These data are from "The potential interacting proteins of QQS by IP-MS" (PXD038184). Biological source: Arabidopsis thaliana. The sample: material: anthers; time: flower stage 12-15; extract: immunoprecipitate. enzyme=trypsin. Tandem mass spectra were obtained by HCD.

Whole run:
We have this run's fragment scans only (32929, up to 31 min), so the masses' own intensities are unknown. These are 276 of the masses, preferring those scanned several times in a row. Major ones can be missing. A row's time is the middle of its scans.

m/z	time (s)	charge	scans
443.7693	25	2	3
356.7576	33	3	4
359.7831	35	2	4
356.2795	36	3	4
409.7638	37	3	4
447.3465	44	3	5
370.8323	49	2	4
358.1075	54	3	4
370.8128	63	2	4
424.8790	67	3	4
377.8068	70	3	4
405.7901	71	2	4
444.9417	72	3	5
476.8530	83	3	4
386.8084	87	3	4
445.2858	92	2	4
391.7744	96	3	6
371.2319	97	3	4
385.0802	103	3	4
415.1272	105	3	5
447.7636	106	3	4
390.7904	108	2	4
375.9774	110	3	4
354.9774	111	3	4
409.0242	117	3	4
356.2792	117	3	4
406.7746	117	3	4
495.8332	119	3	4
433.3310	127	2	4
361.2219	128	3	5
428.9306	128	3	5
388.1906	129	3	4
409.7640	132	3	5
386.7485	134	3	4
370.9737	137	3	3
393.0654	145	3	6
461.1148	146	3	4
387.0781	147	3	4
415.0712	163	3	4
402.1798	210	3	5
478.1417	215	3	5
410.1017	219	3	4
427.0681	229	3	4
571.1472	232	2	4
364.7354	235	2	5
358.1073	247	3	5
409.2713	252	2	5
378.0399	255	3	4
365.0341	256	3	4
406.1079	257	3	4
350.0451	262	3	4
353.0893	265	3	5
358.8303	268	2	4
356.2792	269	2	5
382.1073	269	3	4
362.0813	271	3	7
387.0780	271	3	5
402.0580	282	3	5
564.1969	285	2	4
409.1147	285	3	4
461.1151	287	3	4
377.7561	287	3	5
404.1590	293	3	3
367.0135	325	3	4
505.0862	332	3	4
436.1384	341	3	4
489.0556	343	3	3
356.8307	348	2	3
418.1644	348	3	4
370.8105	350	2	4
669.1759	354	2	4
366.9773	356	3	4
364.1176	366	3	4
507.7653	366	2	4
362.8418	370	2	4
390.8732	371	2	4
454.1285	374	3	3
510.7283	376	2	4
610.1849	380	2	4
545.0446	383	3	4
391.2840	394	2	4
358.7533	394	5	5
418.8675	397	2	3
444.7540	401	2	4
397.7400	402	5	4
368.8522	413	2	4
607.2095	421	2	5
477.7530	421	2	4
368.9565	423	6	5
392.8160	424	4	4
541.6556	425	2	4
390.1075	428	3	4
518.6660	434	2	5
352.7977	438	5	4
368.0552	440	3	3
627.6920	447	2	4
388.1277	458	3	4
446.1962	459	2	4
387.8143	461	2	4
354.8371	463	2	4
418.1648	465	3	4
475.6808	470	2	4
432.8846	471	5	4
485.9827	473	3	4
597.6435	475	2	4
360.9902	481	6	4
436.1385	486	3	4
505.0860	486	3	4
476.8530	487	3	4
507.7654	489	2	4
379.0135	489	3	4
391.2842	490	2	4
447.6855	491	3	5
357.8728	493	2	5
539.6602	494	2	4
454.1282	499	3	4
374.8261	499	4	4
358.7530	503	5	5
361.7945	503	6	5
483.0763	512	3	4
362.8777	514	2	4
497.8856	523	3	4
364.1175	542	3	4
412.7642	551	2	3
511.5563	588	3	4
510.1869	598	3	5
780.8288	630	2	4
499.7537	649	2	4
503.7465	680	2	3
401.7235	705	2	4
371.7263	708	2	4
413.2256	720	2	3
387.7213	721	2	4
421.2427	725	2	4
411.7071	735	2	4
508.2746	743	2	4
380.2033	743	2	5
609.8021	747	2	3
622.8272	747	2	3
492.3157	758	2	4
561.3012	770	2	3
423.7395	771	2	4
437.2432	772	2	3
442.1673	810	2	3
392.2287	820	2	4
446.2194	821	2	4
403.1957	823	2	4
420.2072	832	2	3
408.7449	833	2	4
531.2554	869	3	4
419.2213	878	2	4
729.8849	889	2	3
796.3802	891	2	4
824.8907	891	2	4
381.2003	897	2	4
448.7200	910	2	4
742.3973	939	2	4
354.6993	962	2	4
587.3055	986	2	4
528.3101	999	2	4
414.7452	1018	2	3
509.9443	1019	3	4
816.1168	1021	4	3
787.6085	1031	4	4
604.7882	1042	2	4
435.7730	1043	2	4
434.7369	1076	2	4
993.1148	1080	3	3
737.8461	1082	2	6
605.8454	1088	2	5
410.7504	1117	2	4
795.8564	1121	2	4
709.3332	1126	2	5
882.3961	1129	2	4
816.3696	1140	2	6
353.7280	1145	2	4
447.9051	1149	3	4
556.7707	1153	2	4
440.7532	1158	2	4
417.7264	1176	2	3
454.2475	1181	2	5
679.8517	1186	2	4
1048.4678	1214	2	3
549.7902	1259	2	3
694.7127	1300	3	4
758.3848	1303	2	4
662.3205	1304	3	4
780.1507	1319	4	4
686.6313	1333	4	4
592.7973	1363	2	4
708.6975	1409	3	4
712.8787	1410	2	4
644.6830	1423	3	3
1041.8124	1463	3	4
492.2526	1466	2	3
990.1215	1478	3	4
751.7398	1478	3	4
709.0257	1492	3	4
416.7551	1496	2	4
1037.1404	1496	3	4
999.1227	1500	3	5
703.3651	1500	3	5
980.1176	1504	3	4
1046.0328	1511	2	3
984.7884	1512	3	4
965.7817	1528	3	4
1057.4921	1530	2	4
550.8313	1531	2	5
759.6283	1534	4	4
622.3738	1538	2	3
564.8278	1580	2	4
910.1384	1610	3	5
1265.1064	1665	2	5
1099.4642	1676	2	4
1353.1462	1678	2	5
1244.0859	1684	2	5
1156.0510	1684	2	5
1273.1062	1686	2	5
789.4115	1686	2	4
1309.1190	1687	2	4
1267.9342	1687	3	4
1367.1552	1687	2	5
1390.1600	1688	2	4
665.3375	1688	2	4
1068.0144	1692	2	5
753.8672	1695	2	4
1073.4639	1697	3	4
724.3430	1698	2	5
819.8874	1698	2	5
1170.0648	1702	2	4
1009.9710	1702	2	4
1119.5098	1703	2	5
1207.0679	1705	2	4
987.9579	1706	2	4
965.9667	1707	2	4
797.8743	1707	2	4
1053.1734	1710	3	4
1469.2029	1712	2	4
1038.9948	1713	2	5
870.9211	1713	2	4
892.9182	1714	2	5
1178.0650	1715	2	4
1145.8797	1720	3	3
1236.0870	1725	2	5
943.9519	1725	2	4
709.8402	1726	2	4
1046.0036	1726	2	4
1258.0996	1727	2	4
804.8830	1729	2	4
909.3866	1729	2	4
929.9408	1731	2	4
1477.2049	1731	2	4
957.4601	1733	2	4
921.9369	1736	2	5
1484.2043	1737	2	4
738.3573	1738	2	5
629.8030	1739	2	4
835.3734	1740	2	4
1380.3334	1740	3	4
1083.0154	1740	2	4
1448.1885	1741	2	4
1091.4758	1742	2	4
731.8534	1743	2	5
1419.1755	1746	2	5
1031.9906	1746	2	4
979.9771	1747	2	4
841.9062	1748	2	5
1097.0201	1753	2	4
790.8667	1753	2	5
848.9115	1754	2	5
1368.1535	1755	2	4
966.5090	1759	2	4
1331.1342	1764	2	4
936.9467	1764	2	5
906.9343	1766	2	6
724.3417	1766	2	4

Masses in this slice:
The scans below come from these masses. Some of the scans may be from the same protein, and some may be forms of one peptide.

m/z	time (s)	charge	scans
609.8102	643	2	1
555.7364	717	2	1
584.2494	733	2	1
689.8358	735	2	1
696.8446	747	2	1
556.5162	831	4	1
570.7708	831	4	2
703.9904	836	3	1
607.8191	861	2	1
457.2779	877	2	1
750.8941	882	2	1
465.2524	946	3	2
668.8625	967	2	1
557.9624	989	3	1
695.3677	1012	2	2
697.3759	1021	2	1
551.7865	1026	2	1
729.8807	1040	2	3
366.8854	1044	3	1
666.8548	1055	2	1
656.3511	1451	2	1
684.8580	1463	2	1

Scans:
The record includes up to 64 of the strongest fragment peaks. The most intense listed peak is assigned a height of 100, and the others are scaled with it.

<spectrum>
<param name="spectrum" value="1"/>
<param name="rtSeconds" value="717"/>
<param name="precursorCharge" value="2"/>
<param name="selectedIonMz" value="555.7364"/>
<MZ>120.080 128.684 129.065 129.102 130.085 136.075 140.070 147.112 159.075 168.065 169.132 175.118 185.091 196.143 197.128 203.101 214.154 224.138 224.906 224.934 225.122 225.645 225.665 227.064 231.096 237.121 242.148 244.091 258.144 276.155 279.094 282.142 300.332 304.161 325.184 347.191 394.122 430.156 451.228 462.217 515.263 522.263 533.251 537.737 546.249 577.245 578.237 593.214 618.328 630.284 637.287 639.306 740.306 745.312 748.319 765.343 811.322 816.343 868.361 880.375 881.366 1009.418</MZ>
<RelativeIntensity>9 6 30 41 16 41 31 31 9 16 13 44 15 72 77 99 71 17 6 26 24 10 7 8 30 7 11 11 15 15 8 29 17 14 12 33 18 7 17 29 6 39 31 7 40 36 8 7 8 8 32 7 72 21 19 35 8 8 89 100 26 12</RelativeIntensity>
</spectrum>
Peak assignments:
y1: 175.118
y2: 304.161
y3: 451.228
y4: 522.263
y5: 637.287
y6: 765.343
y7: 880.375
y8: 1009.418
b2: 231.096
y6-17: 748.319
a2: 203.101
int. DQDA: 430.156
Imm-F: 120.080
Best hit: TEDQDAFER, 99%
From: 26S proteasome non-ATPase regulatory subunit 8 homolog A (RPN12A, Q9SGW3)

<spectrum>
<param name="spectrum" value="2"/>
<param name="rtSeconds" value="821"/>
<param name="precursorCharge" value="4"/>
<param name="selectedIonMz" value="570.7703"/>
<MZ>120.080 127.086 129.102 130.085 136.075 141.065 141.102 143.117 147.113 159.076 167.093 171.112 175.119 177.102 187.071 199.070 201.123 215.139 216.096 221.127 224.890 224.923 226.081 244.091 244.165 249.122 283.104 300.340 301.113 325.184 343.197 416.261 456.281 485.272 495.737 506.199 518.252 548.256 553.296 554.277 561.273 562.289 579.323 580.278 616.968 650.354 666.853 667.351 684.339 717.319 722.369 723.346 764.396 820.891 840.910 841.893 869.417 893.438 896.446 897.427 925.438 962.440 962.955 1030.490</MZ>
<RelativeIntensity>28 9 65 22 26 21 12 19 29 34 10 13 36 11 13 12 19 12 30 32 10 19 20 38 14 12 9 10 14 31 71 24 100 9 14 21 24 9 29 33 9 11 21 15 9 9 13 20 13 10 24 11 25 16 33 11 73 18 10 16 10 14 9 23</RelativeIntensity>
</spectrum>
Peak assignments:
y1: 175.119
y4: 416.261
y5: 579.323
y6: 650.354
y7: 764.396
y8: 893.438
y12^2+: 684.339
y14^2+: 820.891
y15^2+: 869.417
b2: 171.112
a2: 143.117
int. GEN-18: 283.104
int. GEN: 301.113
Imm-Y: 136.075
Best hit: IGENEPSE(cam)HSIHENAYGLAR, 45% or IGENEPSEH(cam)SIHENAYGLAR, 20% or IGENEPSEHSIH(cam)ENAYGLAR, 5%
Same sequence; the site is what is uncertain.
From: Fructose-bisphosphate aldolase 8, cytosolic (FBA8, Q9LF98), if the peptide is right

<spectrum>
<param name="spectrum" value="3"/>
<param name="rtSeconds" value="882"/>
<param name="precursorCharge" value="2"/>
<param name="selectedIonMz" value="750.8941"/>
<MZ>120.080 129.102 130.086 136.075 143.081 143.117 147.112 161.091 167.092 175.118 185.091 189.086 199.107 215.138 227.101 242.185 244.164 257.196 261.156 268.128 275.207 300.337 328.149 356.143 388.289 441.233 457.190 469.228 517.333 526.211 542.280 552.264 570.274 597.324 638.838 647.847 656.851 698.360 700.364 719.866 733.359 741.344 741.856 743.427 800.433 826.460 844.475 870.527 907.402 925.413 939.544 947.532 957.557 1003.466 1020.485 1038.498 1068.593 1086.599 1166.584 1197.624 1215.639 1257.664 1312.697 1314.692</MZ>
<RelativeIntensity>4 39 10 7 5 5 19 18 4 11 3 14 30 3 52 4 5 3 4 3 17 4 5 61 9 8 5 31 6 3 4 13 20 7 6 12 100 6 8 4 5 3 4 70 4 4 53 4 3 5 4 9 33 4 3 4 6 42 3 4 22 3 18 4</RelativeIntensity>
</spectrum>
Peak assignments:
y1: 147.112
y2: 275.207
y3: 388.289
y4: 517.333
y6: 743.427
y7: 844.475
y8: 957.557
y9: 1086.599
y10: 1215.639
y11: 1312.697
y11^2+: 656.851
y12^2+: 700.364
b2: 189.086
y1-18: 129.102
y1-17: 130.086
y2-18: 257.196
y7-18: 826.460
y8-18: 939.544
y9-18: 1068.593
y10-18: 1197.624
y11-18^2+: 647.847
b3-18: 268.128
b5-18: 526.211
a2: 161.091
int. SP: 185.091
int. TP: 199.107
int. LT: 215.138
int. PE: 227.101
int. IK: 242.185
int. TPE: 328.149
int. PEE: 356.143
int. ELTP: 441.233
int. TPEE: 457.190
int. PEEL: 469.228
int. PEELT: 570.274
int. PEEIK: 597.324
Best hit: TSPEELTPEEIKK, 99%
From: Formate--tetrahydrofolate ligase (THFS, Q9SPK5)

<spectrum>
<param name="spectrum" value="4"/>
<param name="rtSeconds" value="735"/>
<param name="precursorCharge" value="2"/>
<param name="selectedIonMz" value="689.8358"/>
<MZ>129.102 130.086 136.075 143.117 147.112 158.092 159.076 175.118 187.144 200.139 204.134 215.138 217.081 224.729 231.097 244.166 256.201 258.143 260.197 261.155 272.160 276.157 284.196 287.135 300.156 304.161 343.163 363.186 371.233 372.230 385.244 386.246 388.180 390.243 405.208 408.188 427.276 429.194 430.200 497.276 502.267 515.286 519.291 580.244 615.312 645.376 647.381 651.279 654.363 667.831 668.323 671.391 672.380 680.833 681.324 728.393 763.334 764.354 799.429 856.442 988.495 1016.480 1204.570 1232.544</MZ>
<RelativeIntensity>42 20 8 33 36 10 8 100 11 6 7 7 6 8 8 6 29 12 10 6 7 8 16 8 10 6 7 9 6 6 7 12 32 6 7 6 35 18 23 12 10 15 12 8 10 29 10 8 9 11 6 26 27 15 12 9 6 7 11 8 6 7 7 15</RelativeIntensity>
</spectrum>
Peak assignments:
y1: 147.112
y2: 276.157
y3: 363.186
y5: 580.244
y6: 651.279
y7: 764.354
b2: 215.138
b5: 615.312
b6: 728.393
b7: 799.429
b8: 856.442
b9: 1016.480
b11: 1232.544
y1-18: 129.102
y1-17: 130.086
y2-18: 258.143
a2: 187.144
precursor-18^2+: 680.833
precursor-17^2+: 681.324
int. DEIA: 429.194
Best hit: TIRDEIAGC(cam)SEK, 99%
From: 26S proteasome non-ATPase regulatory subunit 8 homolog A (RPN12A, Q9SGW3) (or a close relative)

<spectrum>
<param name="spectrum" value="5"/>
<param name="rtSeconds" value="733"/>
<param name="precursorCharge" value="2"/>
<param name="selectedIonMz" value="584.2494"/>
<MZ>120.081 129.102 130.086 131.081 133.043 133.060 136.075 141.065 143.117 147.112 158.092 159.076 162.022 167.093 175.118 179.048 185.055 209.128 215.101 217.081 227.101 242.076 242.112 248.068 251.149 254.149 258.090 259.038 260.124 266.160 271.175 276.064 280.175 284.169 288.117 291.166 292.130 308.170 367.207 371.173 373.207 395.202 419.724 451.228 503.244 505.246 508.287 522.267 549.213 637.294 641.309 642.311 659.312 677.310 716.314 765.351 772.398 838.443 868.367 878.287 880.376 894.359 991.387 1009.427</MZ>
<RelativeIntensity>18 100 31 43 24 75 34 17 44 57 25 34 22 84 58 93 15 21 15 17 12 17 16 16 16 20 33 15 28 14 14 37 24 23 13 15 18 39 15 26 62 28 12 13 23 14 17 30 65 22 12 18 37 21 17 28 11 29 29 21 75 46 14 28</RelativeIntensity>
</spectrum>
Against scan 1, this peptide measures about 57.03 Da heavier. The peaks in common include scan 1's y1, y3, y4, y5, y6, y7 and y8. Shifted by that mass: scan 1's b2 to 288.117.
Peak assignments:
y1: 175.118
y3: 451.228
y4: 522.267
y5: 637.294
y6: 765.351
y7: 880.376
y8: 1009.427
b1: 159.076
b2: 288.117
y1-17: 158.092
y4-17: 505.246
a1: 131.081
a2: 260.124
Imm-F: 120.081
Best hit: (cam)-TEDQDAFER, 80%
From: 26S proteasome non-ATPase regulatory subunit 8 homolog A (RPN12A, Q9SGW3), if the peptide is right

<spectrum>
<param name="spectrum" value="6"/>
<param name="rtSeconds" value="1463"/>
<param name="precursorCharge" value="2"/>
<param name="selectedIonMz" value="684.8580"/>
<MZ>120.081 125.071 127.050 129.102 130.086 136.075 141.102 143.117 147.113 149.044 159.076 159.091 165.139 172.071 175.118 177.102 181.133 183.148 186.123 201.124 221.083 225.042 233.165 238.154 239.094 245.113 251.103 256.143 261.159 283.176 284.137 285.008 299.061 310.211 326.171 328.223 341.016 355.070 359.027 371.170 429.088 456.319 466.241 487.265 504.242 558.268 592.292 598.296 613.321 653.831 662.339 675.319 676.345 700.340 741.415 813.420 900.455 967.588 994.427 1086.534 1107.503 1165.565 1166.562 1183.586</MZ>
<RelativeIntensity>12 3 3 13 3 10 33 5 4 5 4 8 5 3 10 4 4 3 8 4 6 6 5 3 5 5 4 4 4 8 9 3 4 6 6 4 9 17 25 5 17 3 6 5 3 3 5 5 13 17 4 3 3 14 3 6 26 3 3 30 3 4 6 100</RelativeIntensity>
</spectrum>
Peak assignments:
y1: 175.118
y4: 466.241
y6: 700.340
y7: 813.420
y8: 900.455
y9: 1086.534
y10: 1183.586
y10^2+: 592.292
b1: 186.123
b2: 283.176
y10-17: 1166.562
precursor-17^2+: 676.345
int. SL: 201.124
int. PW-28: 256.143
int. PW: 284.137
int. PWS: 371.170
Imm-F: 120.081
Imm-W: 159.091
Best hit: (cam)-KPWSLSFSFGR, 80% or K(cam)PWSLSFSFGR, 10%
Same sequence; the site is what is uncertain.
From: Fructose-bisphosphate aldolase 8, cytosolic (FBA8, Q9LF98) (or a close relative)

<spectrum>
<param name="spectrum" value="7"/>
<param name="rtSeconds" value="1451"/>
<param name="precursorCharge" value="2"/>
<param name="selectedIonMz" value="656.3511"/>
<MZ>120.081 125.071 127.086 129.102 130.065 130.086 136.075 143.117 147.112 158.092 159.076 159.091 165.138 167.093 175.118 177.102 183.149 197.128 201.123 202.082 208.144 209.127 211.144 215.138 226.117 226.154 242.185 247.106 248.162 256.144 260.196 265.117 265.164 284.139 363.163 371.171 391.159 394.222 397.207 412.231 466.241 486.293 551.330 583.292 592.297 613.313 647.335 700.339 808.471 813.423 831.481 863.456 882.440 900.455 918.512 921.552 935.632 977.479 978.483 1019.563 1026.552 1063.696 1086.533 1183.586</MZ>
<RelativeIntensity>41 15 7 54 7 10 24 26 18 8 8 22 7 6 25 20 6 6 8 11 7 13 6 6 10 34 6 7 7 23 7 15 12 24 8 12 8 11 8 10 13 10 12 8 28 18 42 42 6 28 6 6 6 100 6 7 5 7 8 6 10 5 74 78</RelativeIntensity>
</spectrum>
Peak assignments:
y1: 175.118
y4: 466.241
y5: 613.313
y6: 700.339
y7: 813.423
y8: 900.455
y9: 1086.533
y10: 1183.586
y10^2+: 592.297
b2: 226.154
b3: 412.231
y1-17: 158.092
y8-18: 882.440
y10-18^2+: 583.292
b2-18: 208.144
b2-17: 209.127
b3-18: 394.222
precursor-18^2+: 647.335
int. SL: 201.123
int. PW-28: 256.144
int. PW: 284.139
int. PWS: 371.171
Imm-F: 120.081
Imm-W: 159.091
Best hit: KPWSLSFSFGR, 90%
From: Fructose-bisphosphate aldolase 8, cytosolic (FBA8, Q9LF98) (or a close relative)

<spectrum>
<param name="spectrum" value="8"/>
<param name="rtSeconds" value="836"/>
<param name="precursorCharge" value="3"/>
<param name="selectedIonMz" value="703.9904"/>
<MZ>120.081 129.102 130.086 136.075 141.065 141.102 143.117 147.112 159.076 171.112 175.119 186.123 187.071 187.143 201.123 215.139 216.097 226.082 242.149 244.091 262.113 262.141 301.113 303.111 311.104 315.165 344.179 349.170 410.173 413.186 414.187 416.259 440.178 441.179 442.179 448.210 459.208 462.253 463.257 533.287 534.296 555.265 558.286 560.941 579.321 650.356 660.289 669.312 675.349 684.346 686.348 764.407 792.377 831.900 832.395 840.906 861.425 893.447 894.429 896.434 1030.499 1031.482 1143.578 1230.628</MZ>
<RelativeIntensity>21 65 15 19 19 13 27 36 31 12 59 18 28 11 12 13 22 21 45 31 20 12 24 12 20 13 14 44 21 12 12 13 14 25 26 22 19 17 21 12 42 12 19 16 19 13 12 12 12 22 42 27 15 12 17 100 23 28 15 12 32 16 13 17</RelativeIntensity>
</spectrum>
Peak assignments:
y1: 175.119
y4: 416.259
y5: 579.321
y6: 650.356
y7: 764.407
y8: 893.447
y9: 1030.499
y10: 1143.578
y11: 1230.628
y12^2+: 684.346
y14^2+: 792.377
y15^2+: 840.906
b2: 187.071
b3: 301.113
y12-18^2+: 675.349
y15-18^2+: 831.900
y15-17^2+: 832.395
y16-18^2+: 896.434
a2: 159.076
int. GLA: 242.149
Imm-Y: 136.075
Best hit: GENEPSEHSIHENAYGLAR, 99%
From: Fructose-bisphosphate aldolase 8, cytosolic (FBA8, Q9LF98)

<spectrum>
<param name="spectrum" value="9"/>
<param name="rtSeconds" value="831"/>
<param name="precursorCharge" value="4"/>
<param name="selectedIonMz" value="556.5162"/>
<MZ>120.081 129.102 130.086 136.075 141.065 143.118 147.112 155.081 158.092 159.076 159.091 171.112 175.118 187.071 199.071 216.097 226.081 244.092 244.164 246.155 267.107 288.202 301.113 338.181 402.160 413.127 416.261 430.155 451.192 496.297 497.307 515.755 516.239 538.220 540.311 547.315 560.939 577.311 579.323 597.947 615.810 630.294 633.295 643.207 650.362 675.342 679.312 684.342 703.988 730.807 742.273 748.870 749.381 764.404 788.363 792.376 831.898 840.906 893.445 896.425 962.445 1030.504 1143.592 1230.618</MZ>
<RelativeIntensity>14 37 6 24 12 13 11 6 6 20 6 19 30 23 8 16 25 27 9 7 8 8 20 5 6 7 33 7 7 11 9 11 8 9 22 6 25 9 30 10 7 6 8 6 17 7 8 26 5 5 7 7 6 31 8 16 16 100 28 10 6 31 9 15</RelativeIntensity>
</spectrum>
Relative to scan 8, the neutral mass is about 113.09 Da heavier. The peaks in common include scan 8's y7, y8, y9, y10, y11, y12^2+, y14^2+ and y15^2+.
Peak assignments:
y1: 175.118
y2: 246.155
y4: 416.261
y5: 579.323
y6: 650.362
y7: 764.404
y8: 893.445
y9: 1030.504
y9^2+: 515.755
y10: 1143.592
y11: 1230.618
y11^2+: 615.810
y12^2+: 684.342
y13^2+: 748.870
y14^2+: 792.376
y15^2+: 840.906
y15^3+: 560.939
y17^2+: 962.445
y19^3+: 703.988
b2: 171.112
y1-17: 158.092
y12-18^2+: 675.342
y15-18^2+: 831.898
y16-18^2+: 896.425
a2: 143.118
int. GE-28: 159.076
int. GE: 187.071
int. EN-28: 216.097
int. EN-18: 226.081
int. EN: 244.092
int. EH: 267.107
int. GEN: 301.113
int. HSI: 338.181
int. GENE: 430.155
int. PSEH: 451.192
int. PSEHS: 538.220
Imm-Y: 136.075
Best hit: IGENEPSEHSIHENAYGLAR, 99%
From: Fructose-bisphosphate aldolase 8, cytosolic (FBA8, Q9LF98)

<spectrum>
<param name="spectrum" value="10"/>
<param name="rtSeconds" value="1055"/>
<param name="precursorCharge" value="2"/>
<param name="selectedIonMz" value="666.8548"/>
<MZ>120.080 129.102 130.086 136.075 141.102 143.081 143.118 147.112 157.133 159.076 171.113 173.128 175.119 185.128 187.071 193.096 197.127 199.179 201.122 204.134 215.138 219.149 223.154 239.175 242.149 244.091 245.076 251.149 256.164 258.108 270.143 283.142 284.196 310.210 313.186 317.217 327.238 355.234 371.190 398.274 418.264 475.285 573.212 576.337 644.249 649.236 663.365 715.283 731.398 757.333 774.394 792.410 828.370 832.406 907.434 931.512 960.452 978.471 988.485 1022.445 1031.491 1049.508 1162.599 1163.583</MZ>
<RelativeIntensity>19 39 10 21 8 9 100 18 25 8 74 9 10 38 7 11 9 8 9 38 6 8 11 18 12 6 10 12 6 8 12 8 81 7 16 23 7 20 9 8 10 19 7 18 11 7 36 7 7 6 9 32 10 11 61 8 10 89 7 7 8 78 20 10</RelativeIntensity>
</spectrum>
Peak assignments:
y1: 147.112
y2: 204.134
y3: 317.217
y4: 418.264
y5: 475.285
y6: 576.337
y7: 663.365
y8: 792.410
y9: 907.434
y10: 978.471
y11: 1049.508
y12: 1162.599
b2: 171.113
b3: 284.196
b4: 355.234
y1-18: 129.102
y1-17: 130.086
y8-18: 774.394
y10-18: 960.452
y11-18: 1031.491
a2: 143.118
a4: 327.238
int. AA: 143.081
int. LA-28: 157.133
int. TG: 159.076
int. LA: 185.128
int. AD: 187.071
int. TI-18: 197.127
int. TI: 215.138
int. DE: 245.076
int. LAA: 256.164
int. AAD: 258.108
int. LAAD: 371.190
Best hit: GILAADESTGTIGK, 99%
From: Fructose-bisphosphate aldolase 8, cytosolic (FBA8, Q9LF98) (or a close relative)

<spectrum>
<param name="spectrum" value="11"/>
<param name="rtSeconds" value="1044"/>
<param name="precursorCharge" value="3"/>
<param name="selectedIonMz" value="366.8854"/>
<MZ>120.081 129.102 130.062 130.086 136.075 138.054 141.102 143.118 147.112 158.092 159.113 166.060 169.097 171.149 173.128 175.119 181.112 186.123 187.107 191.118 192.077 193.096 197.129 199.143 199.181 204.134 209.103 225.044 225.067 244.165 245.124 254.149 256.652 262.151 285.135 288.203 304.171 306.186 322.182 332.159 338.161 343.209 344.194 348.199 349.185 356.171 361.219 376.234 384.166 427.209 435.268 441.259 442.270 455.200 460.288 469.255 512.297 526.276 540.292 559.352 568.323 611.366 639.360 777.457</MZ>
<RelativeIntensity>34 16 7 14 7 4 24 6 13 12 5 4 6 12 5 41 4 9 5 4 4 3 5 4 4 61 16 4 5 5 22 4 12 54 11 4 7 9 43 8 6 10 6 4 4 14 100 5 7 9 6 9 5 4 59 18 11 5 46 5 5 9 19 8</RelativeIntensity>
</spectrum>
Peak assignments:
y1: 175.119
y2: 262.151
y3: 361.219
y3^2+: 181.112
y4: 460.288
y5: 559.352
y7: 777.457
b4: 469.255
b5: 540.292
b6: 639.360
y1-17: 158.092
y2-17: 245.124
y3-18: 343.209
y3-17: 344.194
a4: 441.259
a5: 512.297
a6: 611.366
int. VS-28: 159.113
int. VS-18: 169.097
int. VV-28: 171.149
int. VS: 187.107
int. VV: 199.143
int. AH: 209.103
int. HF: 285.135
int. AHF: 356.171
int. AHFA: 427.209
Imm-F: 120.081
Best hit: LAHFAVVVSR, 99%
From: 26S proteasome non-ATPase regulatory subunit 13 homolog A (RPN9A, Q8RWF0) (or a close relative)

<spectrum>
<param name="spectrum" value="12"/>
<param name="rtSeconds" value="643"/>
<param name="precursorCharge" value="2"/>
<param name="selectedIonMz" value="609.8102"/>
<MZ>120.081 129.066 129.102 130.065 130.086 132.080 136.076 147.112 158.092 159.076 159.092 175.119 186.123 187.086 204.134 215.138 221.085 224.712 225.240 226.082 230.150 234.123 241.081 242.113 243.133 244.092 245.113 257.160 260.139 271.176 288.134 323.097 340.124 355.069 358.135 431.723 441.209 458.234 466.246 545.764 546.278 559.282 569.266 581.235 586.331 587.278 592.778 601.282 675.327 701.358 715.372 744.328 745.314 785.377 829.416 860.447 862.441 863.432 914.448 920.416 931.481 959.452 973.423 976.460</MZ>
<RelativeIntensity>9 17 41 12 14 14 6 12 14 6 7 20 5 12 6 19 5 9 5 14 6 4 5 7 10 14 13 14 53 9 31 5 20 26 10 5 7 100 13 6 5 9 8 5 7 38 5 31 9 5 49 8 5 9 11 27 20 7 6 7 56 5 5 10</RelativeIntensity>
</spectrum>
Peak assignments:
y1: 147.112
y4: 546.278
y5: 675.327
y7: 860.447
y8: 931.481
y8^2+: 466.246
y9^2+: 559.282
b2: 288.134
b8: 973.423
y1-18: 129.102
y1-17: 130.086
y8-17: 914.448
a2: 260.139
precursor-17^2+: 601.282
int. AGK: 257.160
Imm-W: 159.092
Best hit: TWAGKEE(cam)NVK, 55% or TWAGKE(cam)ENVK, 15%
Same sequence; the site is what is uncertain.
From: Fructose-bisphosphate aldolase 8, cytosolic (FBA8, Q9LF98), if the peptide is right

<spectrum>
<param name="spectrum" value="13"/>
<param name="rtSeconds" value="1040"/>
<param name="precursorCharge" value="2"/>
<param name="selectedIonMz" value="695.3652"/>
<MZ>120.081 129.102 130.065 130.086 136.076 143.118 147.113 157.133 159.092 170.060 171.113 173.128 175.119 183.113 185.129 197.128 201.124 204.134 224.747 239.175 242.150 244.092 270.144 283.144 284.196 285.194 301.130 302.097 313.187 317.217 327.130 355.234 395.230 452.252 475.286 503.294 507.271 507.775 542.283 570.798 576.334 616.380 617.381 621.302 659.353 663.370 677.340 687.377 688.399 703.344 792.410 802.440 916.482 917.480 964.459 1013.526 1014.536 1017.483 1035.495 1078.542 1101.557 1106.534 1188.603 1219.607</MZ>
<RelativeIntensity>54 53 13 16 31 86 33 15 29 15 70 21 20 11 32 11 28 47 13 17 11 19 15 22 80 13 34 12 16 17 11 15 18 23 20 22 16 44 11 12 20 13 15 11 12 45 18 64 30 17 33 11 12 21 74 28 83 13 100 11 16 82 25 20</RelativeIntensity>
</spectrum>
Against scan 10, the neutral mass is about 57.02 Da heavier. Recurring here: that scan's b4, y1, y2, y3, y5, y6, y7 and y8. Shifted by that mass: that scan's y9 to 964.459, y10 to 1035.495, y11 to 1106.534, y12 to 1219.607.
Peak assignments:
y1: 147.113
y2: 204.134
y3: 317.217
y5: 475.286
y6: 576.334
y7: 663.370
y8: 792.410
y9: 964.459
y10: 1035.495
y11: 1106.534
y12: 1219.607
b2: 171.113
b3: 284.196
b4: 355.234
y1-18: 129.102
y1-17: 130.086
y10-18: 1017.483
a2: 143.118
int. LA-28: 157.133
int. LA: 185.129
int. AD(cam): 244.092
int. D(cam)E: 302.097
Best hit: GILAAD(cam)ESTGTIGK, 90%
From: Fructose-bisphosphate aldolase 8, cytosolic (FBA8, Q9LF98) (or a close relative)

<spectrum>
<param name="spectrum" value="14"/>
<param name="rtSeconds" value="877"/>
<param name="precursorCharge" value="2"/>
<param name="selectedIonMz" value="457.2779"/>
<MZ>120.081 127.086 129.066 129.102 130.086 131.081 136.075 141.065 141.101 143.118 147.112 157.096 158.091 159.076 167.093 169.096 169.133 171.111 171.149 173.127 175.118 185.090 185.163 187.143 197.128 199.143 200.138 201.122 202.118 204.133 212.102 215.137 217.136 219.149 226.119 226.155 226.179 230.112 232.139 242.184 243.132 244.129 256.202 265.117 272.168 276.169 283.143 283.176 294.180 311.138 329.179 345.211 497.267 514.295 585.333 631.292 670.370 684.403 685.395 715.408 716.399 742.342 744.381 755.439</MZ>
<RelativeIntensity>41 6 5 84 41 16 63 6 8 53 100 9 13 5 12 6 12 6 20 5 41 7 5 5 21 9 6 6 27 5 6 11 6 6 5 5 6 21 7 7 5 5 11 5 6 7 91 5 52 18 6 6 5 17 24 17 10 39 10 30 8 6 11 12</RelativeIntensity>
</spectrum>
Peak assignments:
y1: 175.118
y6: 715.408
b2: 199.143
y1-17: 158.091
a2: 171.149
a3: 242.184
Best hit: VVAQEIVR, 75%
From: Signal transducer, putative (DUF3550/UPF0682) (At3g03570, F4J153), if the peptide is right

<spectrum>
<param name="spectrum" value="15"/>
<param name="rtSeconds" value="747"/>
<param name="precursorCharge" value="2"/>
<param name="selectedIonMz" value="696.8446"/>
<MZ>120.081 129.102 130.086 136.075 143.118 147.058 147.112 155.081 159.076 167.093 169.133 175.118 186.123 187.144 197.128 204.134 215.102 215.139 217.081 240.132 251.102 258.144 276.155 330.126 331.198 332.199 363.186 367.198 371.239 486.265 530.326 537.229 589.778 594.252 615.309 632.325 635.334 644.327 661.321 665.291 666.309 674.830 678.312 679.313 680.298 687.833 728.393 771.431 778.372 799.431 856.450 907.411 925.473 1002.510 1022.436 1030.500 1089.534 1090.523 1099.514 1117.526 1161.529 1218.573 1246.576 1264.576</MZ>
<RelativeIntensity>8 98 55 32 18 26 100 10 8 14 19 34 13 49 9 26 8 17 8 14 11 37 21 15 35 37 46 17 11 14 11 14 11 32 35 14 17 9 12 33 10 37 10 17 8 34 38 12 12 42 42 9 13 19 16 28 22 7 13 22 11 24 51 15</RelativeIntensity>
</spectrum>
Against scan 4, this peptide measures about 14.02 Da heavier. The peaks in common include that scan's b2, b5, b6, b7, b8, y1, y2 and y3. Moved by the same mass: that scan's b9 to 1030.500, b11 to 1246.576, y5 to 594.252, y6 to 665.291, y7 to 778.372.
Peak assignments:
y1: 147.112
y2: 276.155
y3: 363.186
y4: 537.229
y5: 594.252
y6: 665.291
y7: 778.372
y8: 907.411
y9: 1022.436
y10^2+: 589.778
b2: 215.139
b3: 371.239
b4: 486.265
b5: 615.309
b6: 728.393
b7: 799.431
b8: 856.450
b9: 1030.500
b10: 1117.526
b11: 1246.576
y1-18: 129.102
y1-17: 130.086
y2-18: 258.144
y10-17: 1161.529
b2-18: 197.128
b10-18: 1099.514
a2: 187.144
a7: 771.431
a10: 1089.534
a11: 1218.573
precursor-18^2+: 687.833
int. SE: 217.081
Best hit: TIRDEIAGC(pam)SEK, 90%
From: 26S proteasome non-ATPase regulatory subunit 8 homolog A (RPN12A, Q9SGW3) (or a close relative)

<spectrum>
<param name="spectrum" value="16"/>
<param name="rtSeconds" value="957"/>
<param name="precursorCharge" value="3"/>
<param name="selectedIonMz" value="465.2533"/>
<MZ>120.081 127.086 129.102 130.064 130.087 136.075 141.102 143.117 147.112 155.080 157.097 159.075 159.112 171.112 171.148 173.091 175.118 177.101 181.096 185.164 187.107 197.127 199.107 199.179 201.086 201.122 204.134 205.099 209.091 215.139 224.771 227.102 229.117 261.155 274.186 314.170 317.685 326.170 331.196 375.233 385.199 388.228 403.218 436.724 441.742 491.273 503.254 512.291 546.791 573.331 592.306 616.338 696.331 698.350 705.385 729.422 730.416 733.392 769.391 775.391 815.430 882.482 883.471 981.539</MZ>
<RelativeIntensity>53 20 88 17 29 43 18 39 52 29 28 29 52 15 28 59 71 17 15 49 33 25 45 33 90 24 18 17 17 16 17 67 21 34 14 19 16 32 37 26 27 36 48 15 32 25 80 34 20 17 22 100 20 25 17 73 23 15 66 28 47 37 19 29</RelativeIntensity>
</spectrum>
Peak assignments:
y1: 175.118
y2: 274.186
y3: 375.233
y4: 512.291
y5: 698.350
y6: 769.391
y6^2+: 385.199
y7: 882.482
y7^2+: 441.742
y8: 981.539
y8^2+: 491.273
y10^3+: 403.218
b2: 187.107
y9-18^2+: 546.791
a2: 159.112
int. PEV: 326.170
Best hit: VSPEVIAE(cam)HTVR, 85% or VSPEVIAEH(cam)TVR, 5%
Same sequence; the site is what is uncertain.
From: Fructose-bisphosphate aldolase 8, cytosolic (FBA8, Q9LF98)

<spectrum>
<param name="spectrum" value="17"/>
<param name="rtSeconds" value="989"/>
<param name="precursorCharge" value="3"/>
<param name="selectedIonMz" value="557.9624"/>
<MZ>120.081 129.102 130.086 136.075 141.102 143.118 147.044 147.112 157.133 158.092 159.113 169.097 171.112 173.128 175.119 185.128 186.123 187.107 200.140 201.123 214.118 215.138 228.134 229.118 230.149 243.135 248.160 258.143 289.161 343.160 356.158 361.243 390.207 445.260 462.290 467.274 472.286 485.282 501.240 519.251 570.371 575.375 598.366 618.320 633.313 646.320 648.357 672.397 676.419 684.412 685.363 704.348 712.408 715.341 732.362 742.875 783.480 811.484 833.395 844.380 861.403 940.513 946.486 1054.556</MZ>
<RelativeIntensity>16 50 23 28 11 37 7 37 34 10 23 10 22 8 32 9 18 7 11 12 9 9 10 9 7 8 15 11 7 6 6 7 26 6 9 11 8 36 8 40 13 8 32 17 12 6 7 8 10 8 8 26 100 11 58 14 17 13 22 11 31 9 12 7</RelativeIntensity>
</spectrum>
Peak assignments:
y1: 175.119
y2: 289.161
y3: 390.207
y4: 519.251
y5: 618.320
y6: 732.362
y7: 861.403
b4: 485.282
b5: 598.366
b6: 712.408
b7: 811.484
b8: 940.513
b9: 1054.556
y1-17: 158.092
y4-18: 501.240
y6-17: 715.341
y7-17: 844.380
b4-18: 467.274
a5: 570.371
a6: 684.412
a7: 783.480
int. LA-28: 157.133
int. SI-28: 173.128
int. LA: 185.128
int. NV-28: 186.123
int. IN-28: 200.140
int. SI: 201.123
int. NV: 214.118
int. IN: 228.134
int. VE: 229.118
int. NVE: 343.160
Best hit: (cam)-RLASINVENVETNR, 70%
From: Fructose-bisphosphate aldolase 8, cytosolic (FBA8, Q9LF98), if the peptide is right

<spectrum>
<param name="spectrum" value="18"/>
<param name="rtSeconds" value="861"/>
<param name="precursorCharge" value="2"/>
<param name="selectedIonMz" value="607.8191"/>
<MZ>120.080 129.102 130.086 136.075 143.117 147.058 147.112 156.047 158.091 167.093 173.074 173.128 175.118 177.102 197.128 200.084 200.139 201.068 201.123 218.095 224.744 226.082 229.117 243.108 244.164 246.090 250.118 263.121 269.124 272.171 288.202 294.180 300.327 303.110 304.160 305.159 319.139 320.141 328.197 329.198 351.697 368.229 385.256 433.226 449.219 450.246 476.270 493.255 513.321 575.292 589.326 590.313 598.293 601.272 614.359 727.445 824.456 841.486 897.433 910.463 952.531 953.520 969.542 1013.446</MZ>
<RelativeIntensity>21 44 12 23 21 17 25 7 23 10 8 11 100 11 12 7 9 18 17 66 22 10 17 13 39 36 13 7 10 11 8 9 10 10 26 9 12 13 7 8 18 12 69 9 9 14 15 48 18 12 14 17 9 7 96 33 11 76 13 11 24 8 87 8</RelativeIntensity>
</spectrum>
Peak assignments:
y1: 175.118
y2: 288.202
y3: 385.256
y5: 614.359
y6: 727.445
y7: 841.486
y8: 969.542
b2: 246.090
b5: 601.272
y1-17: 158.091
y3-17: 368.229
y7-17: 824.456
y8-18^2+: 476.270
a2: 218.095
int. QN: 243.108
int. C(pam)Q: 303.110
Best hit: AC(pam)QNITQPLR, 75%
From: Formate--tetrahydrofolate ligase (THFS, Q9SPK5), if the peptide is right

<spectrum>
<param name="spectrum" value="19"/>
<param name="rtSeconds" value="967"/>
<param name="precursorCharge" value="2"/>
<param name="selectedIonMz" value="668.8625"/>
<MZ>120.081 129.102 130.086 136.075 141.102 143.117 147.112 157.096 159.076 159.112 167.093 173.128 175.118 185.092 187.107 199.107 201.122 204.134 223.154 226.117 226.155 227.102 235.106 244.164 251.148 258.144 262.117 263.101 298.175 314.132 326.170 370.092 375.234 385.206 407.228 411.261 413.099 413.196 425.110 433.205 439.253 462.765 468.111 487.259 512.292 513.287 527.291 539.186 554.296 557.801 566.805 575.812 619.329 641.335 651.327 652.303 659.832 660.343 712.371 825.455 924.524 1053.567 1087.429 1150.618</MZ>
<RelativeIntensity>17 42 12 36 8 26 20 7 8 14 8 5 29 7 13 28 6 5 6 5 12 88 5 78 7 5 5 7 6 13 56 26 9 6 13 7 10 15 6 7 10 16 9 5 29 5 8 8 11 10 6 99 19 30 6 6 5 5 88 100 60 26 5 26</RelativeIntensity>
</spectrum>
Compared with scan 16, the neutral mass is about 57.03 Da lighter. The peaks in common include scan 16's b2, y1, y3 and y4. Shifted by that mass, divided by the ion's charge: scan 16's y5 to 641.335, y6 to 712.371, y7 to 825.455, y8 to 924.524, y8^2+ to 462.765.
Peak assignments:
y1: 175.118
y3: 375.234
y4: 512.292
y5: 641.335
y6: 712.371
y7: 825.455
y8: 924.524
y8^2+: 462.765
y9: 1053.567
y9^2+: 527.291
y10: 1150.618
y10^2+: 575.812
y11^2+: 619.329
b2: 187.107
y10-18^2+: 566.805
a2: 159.112
precursor-17^2+: 660.343
int. SP-28: 157.096
int. TV-28: 173.128
int. SP: 185.092
int. PE-28: 199.107
int. TV: 201.122
int. PE: 227.102
int. SPE: 314.132
int. PEV: 326.170
int. PEVI: 439.253
Best hit: VSPEVIAEHTVR, 99%
From: Fructose-bisphosphate aldolase 8, cytosolic (FBA8, Q9LF98)

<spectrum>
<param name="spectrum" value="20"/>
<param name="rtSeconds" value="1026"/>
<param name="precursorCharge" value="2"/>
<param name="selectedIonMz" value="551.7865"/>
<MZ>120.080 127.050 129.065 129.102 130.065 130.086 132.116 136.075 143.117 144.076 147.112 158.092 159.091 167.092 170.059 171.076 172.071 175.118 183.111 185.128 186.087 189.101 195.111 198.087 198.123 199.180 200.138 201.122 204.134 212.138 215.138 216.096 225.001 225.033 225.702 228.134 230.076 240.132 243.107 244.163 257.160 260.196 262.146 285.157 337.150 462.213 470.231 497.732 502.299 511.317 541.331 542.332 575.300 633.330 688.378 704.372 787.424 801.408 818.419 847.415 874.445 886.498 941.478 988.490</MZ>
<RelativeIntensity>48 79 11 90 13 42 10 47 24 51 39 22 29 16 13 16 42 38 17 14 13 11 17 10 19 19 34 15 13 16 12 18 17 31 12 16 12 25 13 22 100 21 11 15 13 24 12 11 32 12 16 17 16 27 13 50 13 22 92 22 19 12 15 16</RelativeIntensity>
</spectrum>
Peak assignments:
y1: 147.112
y2: 260.196
y4: 502.299
y5: 633.330
y6: 704.372
y7: 818.419
b1: 172.071
b2: 285.157
b4: 470.231
y1-18: 129.102
y1-17: 130.086
y7-17: 801.408
a1: 144.076
a2: 257.160
Best hit: (cam)-NLNAMNQLK, 90%
From: Fructose-bisphosphate aldolase 8, cytosolic (FBA8, Q9LF98) (or a close relative)

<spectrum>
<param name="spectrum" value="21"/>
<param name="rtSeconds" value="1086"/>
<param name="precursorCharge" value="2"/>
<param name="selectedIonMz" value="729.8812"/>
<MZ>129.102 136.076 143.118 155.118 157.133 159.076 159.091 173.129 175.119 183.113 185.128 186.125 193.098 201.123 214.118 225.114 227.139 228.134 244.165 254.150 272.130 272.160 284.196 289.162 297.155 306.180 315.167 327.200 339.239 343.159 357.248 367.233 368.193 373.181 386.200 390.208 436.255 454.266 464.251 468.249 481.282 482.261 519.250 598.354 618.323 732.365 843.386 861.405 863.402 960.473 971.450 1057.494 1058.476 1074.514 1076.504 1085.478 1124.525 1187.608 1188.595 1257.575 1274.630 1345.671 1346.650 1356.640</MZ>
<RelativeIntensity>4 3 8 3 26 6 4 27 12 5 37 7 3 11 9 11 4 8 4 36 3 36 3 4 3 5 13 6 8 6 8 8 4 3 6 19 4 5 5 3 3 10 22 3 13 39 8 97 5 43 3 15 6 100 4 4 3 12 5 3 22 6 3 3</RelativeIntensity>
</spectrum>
Peak assignments:
y1: 175.119
y2: 289.162
y3: 390.208
y4: 519.250
y5: 618.323
y6: 732.365
y7: 861.405
y8: 960.473
y9: 1074.514
y10: 1187.608
y11: 1274.630
y12: 1345.671
b2: 185.128
b3: 272.160
b6: 598.354
y2-17: 272.130
y3-17: 373.181
y7-18: 843.386
y9-17: 1057.494
b3-18: 254.150
b4-18: 367.233
b5-18: 481.282
b5-17: 482.261
a2: 157.133
a3: 244.165
int. AS: 159.076
int. SI-28: 173.129
int. SI-18: 183.113
int. NV-28: 186.125
int. SI: 201.123
int. NV: 214.118
int. IN: 228.134
int. SIN-18: 297.155
int. SIN: 315.167
int. INV: 327.200
int. NVE: 343.159
int. ASIN: 386.200
Best hit: LASINVENVETNR, 99%
From: Fructose-bisphosphate aldolase 8, cytosolic (FBA8, Q9LF98)

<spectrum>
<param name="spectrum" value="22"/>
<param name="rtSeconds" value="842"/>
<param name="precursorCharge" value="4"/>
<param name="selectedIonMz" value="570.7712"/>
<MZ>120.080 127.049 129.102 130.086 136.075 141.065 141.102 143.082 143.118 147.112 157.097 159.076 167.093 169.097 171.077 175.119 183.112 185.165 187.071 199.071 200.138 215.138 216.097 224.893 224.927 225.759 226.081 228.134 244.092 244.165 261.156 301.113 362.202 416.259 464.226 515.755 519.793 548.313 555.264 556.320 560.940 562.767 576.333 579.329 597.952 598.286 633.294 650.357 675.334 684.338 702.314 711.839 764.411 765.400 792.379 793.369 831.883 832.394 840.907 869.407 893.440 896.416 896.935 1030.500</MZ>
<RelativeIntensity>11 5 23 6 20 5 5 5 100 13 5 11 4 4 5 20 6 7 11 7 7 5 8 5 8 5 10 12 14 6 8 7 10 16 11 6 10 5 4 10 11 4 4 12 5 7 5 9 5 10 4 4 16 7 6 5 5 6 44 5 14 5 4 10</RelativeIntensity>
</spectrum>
Compared with scan 9, the neutral mass is about 57.02 Da heavier. Shared peaks include that scan's y7, y8, y9, y9^2+, y12^2+, y14^2+, y15^2+ and y15^3+. Moved by the same mass: that scan's b2 to 228.134.
Peak assignments:
y1: 175.119
y4: 416.259
y5: 579.329
y6: 650.357
y7: 764.411
y8: 893.440
y9: 1030.500
y9^2+: 515.755
y12^2+: 684.338
y14^2+: 792.379
y15^2+: 840.907
y15^3+: 560.940
b2: 228.134
y12-18^2+: 675.334
y15-17^2+: 832.394
y16-18^2+: 896.416
a1: 143.118
a2: 200.138
int. GE-28: 159.076
int. GE: 187.071
int. EN-28: 216.097
int. EN-18: 226.081
int. EN: 244.092
int. GEN: 301.113
Imm-Y: 136.075
Best hit: (cam)-IGENEPSEHSIHENAYGLAR, 65%
From: Fructose-bisphosphate aldolase 8, cytosolic (FBA8, Q9LF98), if the peptide is right

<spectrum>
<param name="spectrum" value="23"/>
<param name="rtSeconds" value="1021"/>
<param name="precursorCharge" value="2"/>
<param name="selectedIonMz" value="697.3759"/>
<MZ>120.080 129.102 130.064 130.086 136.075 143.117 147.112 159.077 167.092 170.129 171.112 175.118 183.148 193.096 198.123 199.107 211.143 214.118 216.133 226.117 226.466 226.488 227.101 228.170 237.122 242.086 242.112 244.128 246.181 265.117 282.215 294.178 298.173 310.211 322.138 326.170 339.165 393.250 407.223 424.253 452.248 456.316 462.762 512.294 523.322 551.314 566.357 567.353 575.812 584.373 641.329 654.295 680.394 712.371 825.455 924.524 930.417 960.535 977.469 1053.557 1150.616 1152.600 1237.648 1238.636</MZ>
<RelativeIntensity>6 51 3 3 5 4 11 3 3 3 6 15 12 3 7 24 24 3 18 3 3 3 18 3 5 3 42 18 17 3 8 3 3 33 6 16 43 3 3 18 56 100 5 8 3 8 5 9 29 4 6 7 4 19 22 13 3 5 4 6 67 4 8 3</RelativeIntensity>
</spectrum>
Against scan 19, the neutral mass is about 57.03 Da heavier. Recurring here: that scan's y5, y6, y7, y8, y8^2+, y9, y10 and y10^2+. Moved by the same mass: scan 19's b2 to 244.128.
Peak assignments:
y1: 175.118
y4: 512.294
y5: 641.329
y6: 712.371
y7: 825.455
y8: 924.524
y8^2+: 462.762
y9: 1053.557
y10: 1150.616
y10^2+: 575.812
y11: 1237.648
b2: 244.128
b2-18: 226.117
a1: 129.102
a2: 216.133
int. PEV: 326.170
Best hit: (cam)-VSPEVIAEHTVR, 75%
From: Fructose-bisphosphate aldolase 8, cytosolic (FBA8, Q9LF98), if the peptide is right

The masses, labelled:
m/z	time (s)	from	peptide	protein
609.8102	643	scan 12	TWAGKEE(cam)NVK (uncertain)	FBA8, if the peptide is right
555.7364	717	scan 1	TEDQDAFER	RPN12A
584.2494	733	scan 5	(cam)-TEDQDAFER (uncertain)	RPN12A, if the peptide is right
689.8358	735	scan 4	TIRDEIAGC(cam)SEK	RPN12A (or a close relative)
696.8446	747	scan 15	TIRDEIAGC(pam)SEK	RPN12A (or a close relative)
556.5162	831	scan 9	IGENEPSEHSIHENAYGLAR	FBA8
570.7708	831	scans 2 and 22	(cam)-IGENEPSEHSIHENAYGLAR (uncertain)	FBA8, if the peptide is right
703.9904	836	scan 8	GENEPSEHSIHENAYGLAR	FBA8
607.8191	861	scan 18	AC(pam)QNITQPLR (uncertain)	THFS, if the peptide is right
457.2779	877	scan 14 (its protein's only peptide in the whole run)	VVAQEIVR (uncertain)	Signal transducer, putative (DUF3550/UPF0682) (F4J153), if the peptide is right (rests on one peptide)
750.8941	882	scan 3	TSPEELTPEEIKK	THFS
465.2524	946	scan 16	VSPEVIAE(cam)HTVR (site uncertain)	FBA8
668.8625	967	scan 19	VSPEVIAEHTVR	FBA8
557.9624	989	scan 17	(cam)-RLASINVENVETNR (uncertain)	FBA8, if the peptide is right
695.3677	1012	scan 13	GILAAD(cam)ESTGTIGK	FBA8 (or a close relative)
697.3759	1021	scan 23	(cam)-VSPEVIAEHTVR (uncertain)	FBA8, if the peptide is right
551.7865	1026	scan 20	(cam)-NLNAMNQLK	FBA8 (or a close relative)
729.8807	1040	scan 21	LASINVENVETNR	FBA8
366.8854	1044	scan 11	LAHFAVVVSR	RPN9A (or a close relative)
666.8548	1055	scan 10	GILAADESTGTIGK	FBA8 (or a close relative)
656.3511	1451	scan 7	KPWSLSFSFGR	FBA8 (or a close relative)
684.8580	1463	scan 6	(cam)-KPWSLSFSFGR (site uncertain)	FBA8 (or a close relative)

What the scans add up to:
- Scans 1, 4 and 15: 2 peptides of 26S proteasome non-ATPase regulatory subunit 8 homolog A (RPN12A, Q9SGW3). These scans cover residues 75-83 and 182-193 of its 267 residues. 1 of the peptides could also come from a close relative. Scan 5 may belong here too.
- Scans 6, 7, 8, 9, 10, 13, 16, 19, 20 and 21: 7 peptides of Fructose-bisphosphate aldolase 8, cytosolic (FBA8, Q9LF98). These scans cover residues 25-38, 40-52, 149-168, 238-249, 277-285 and 288-298 of its 358 residues. 3 of the peptides could also come from a close relative. Scans 2, 12, 17, 22 and 23 may belong here too.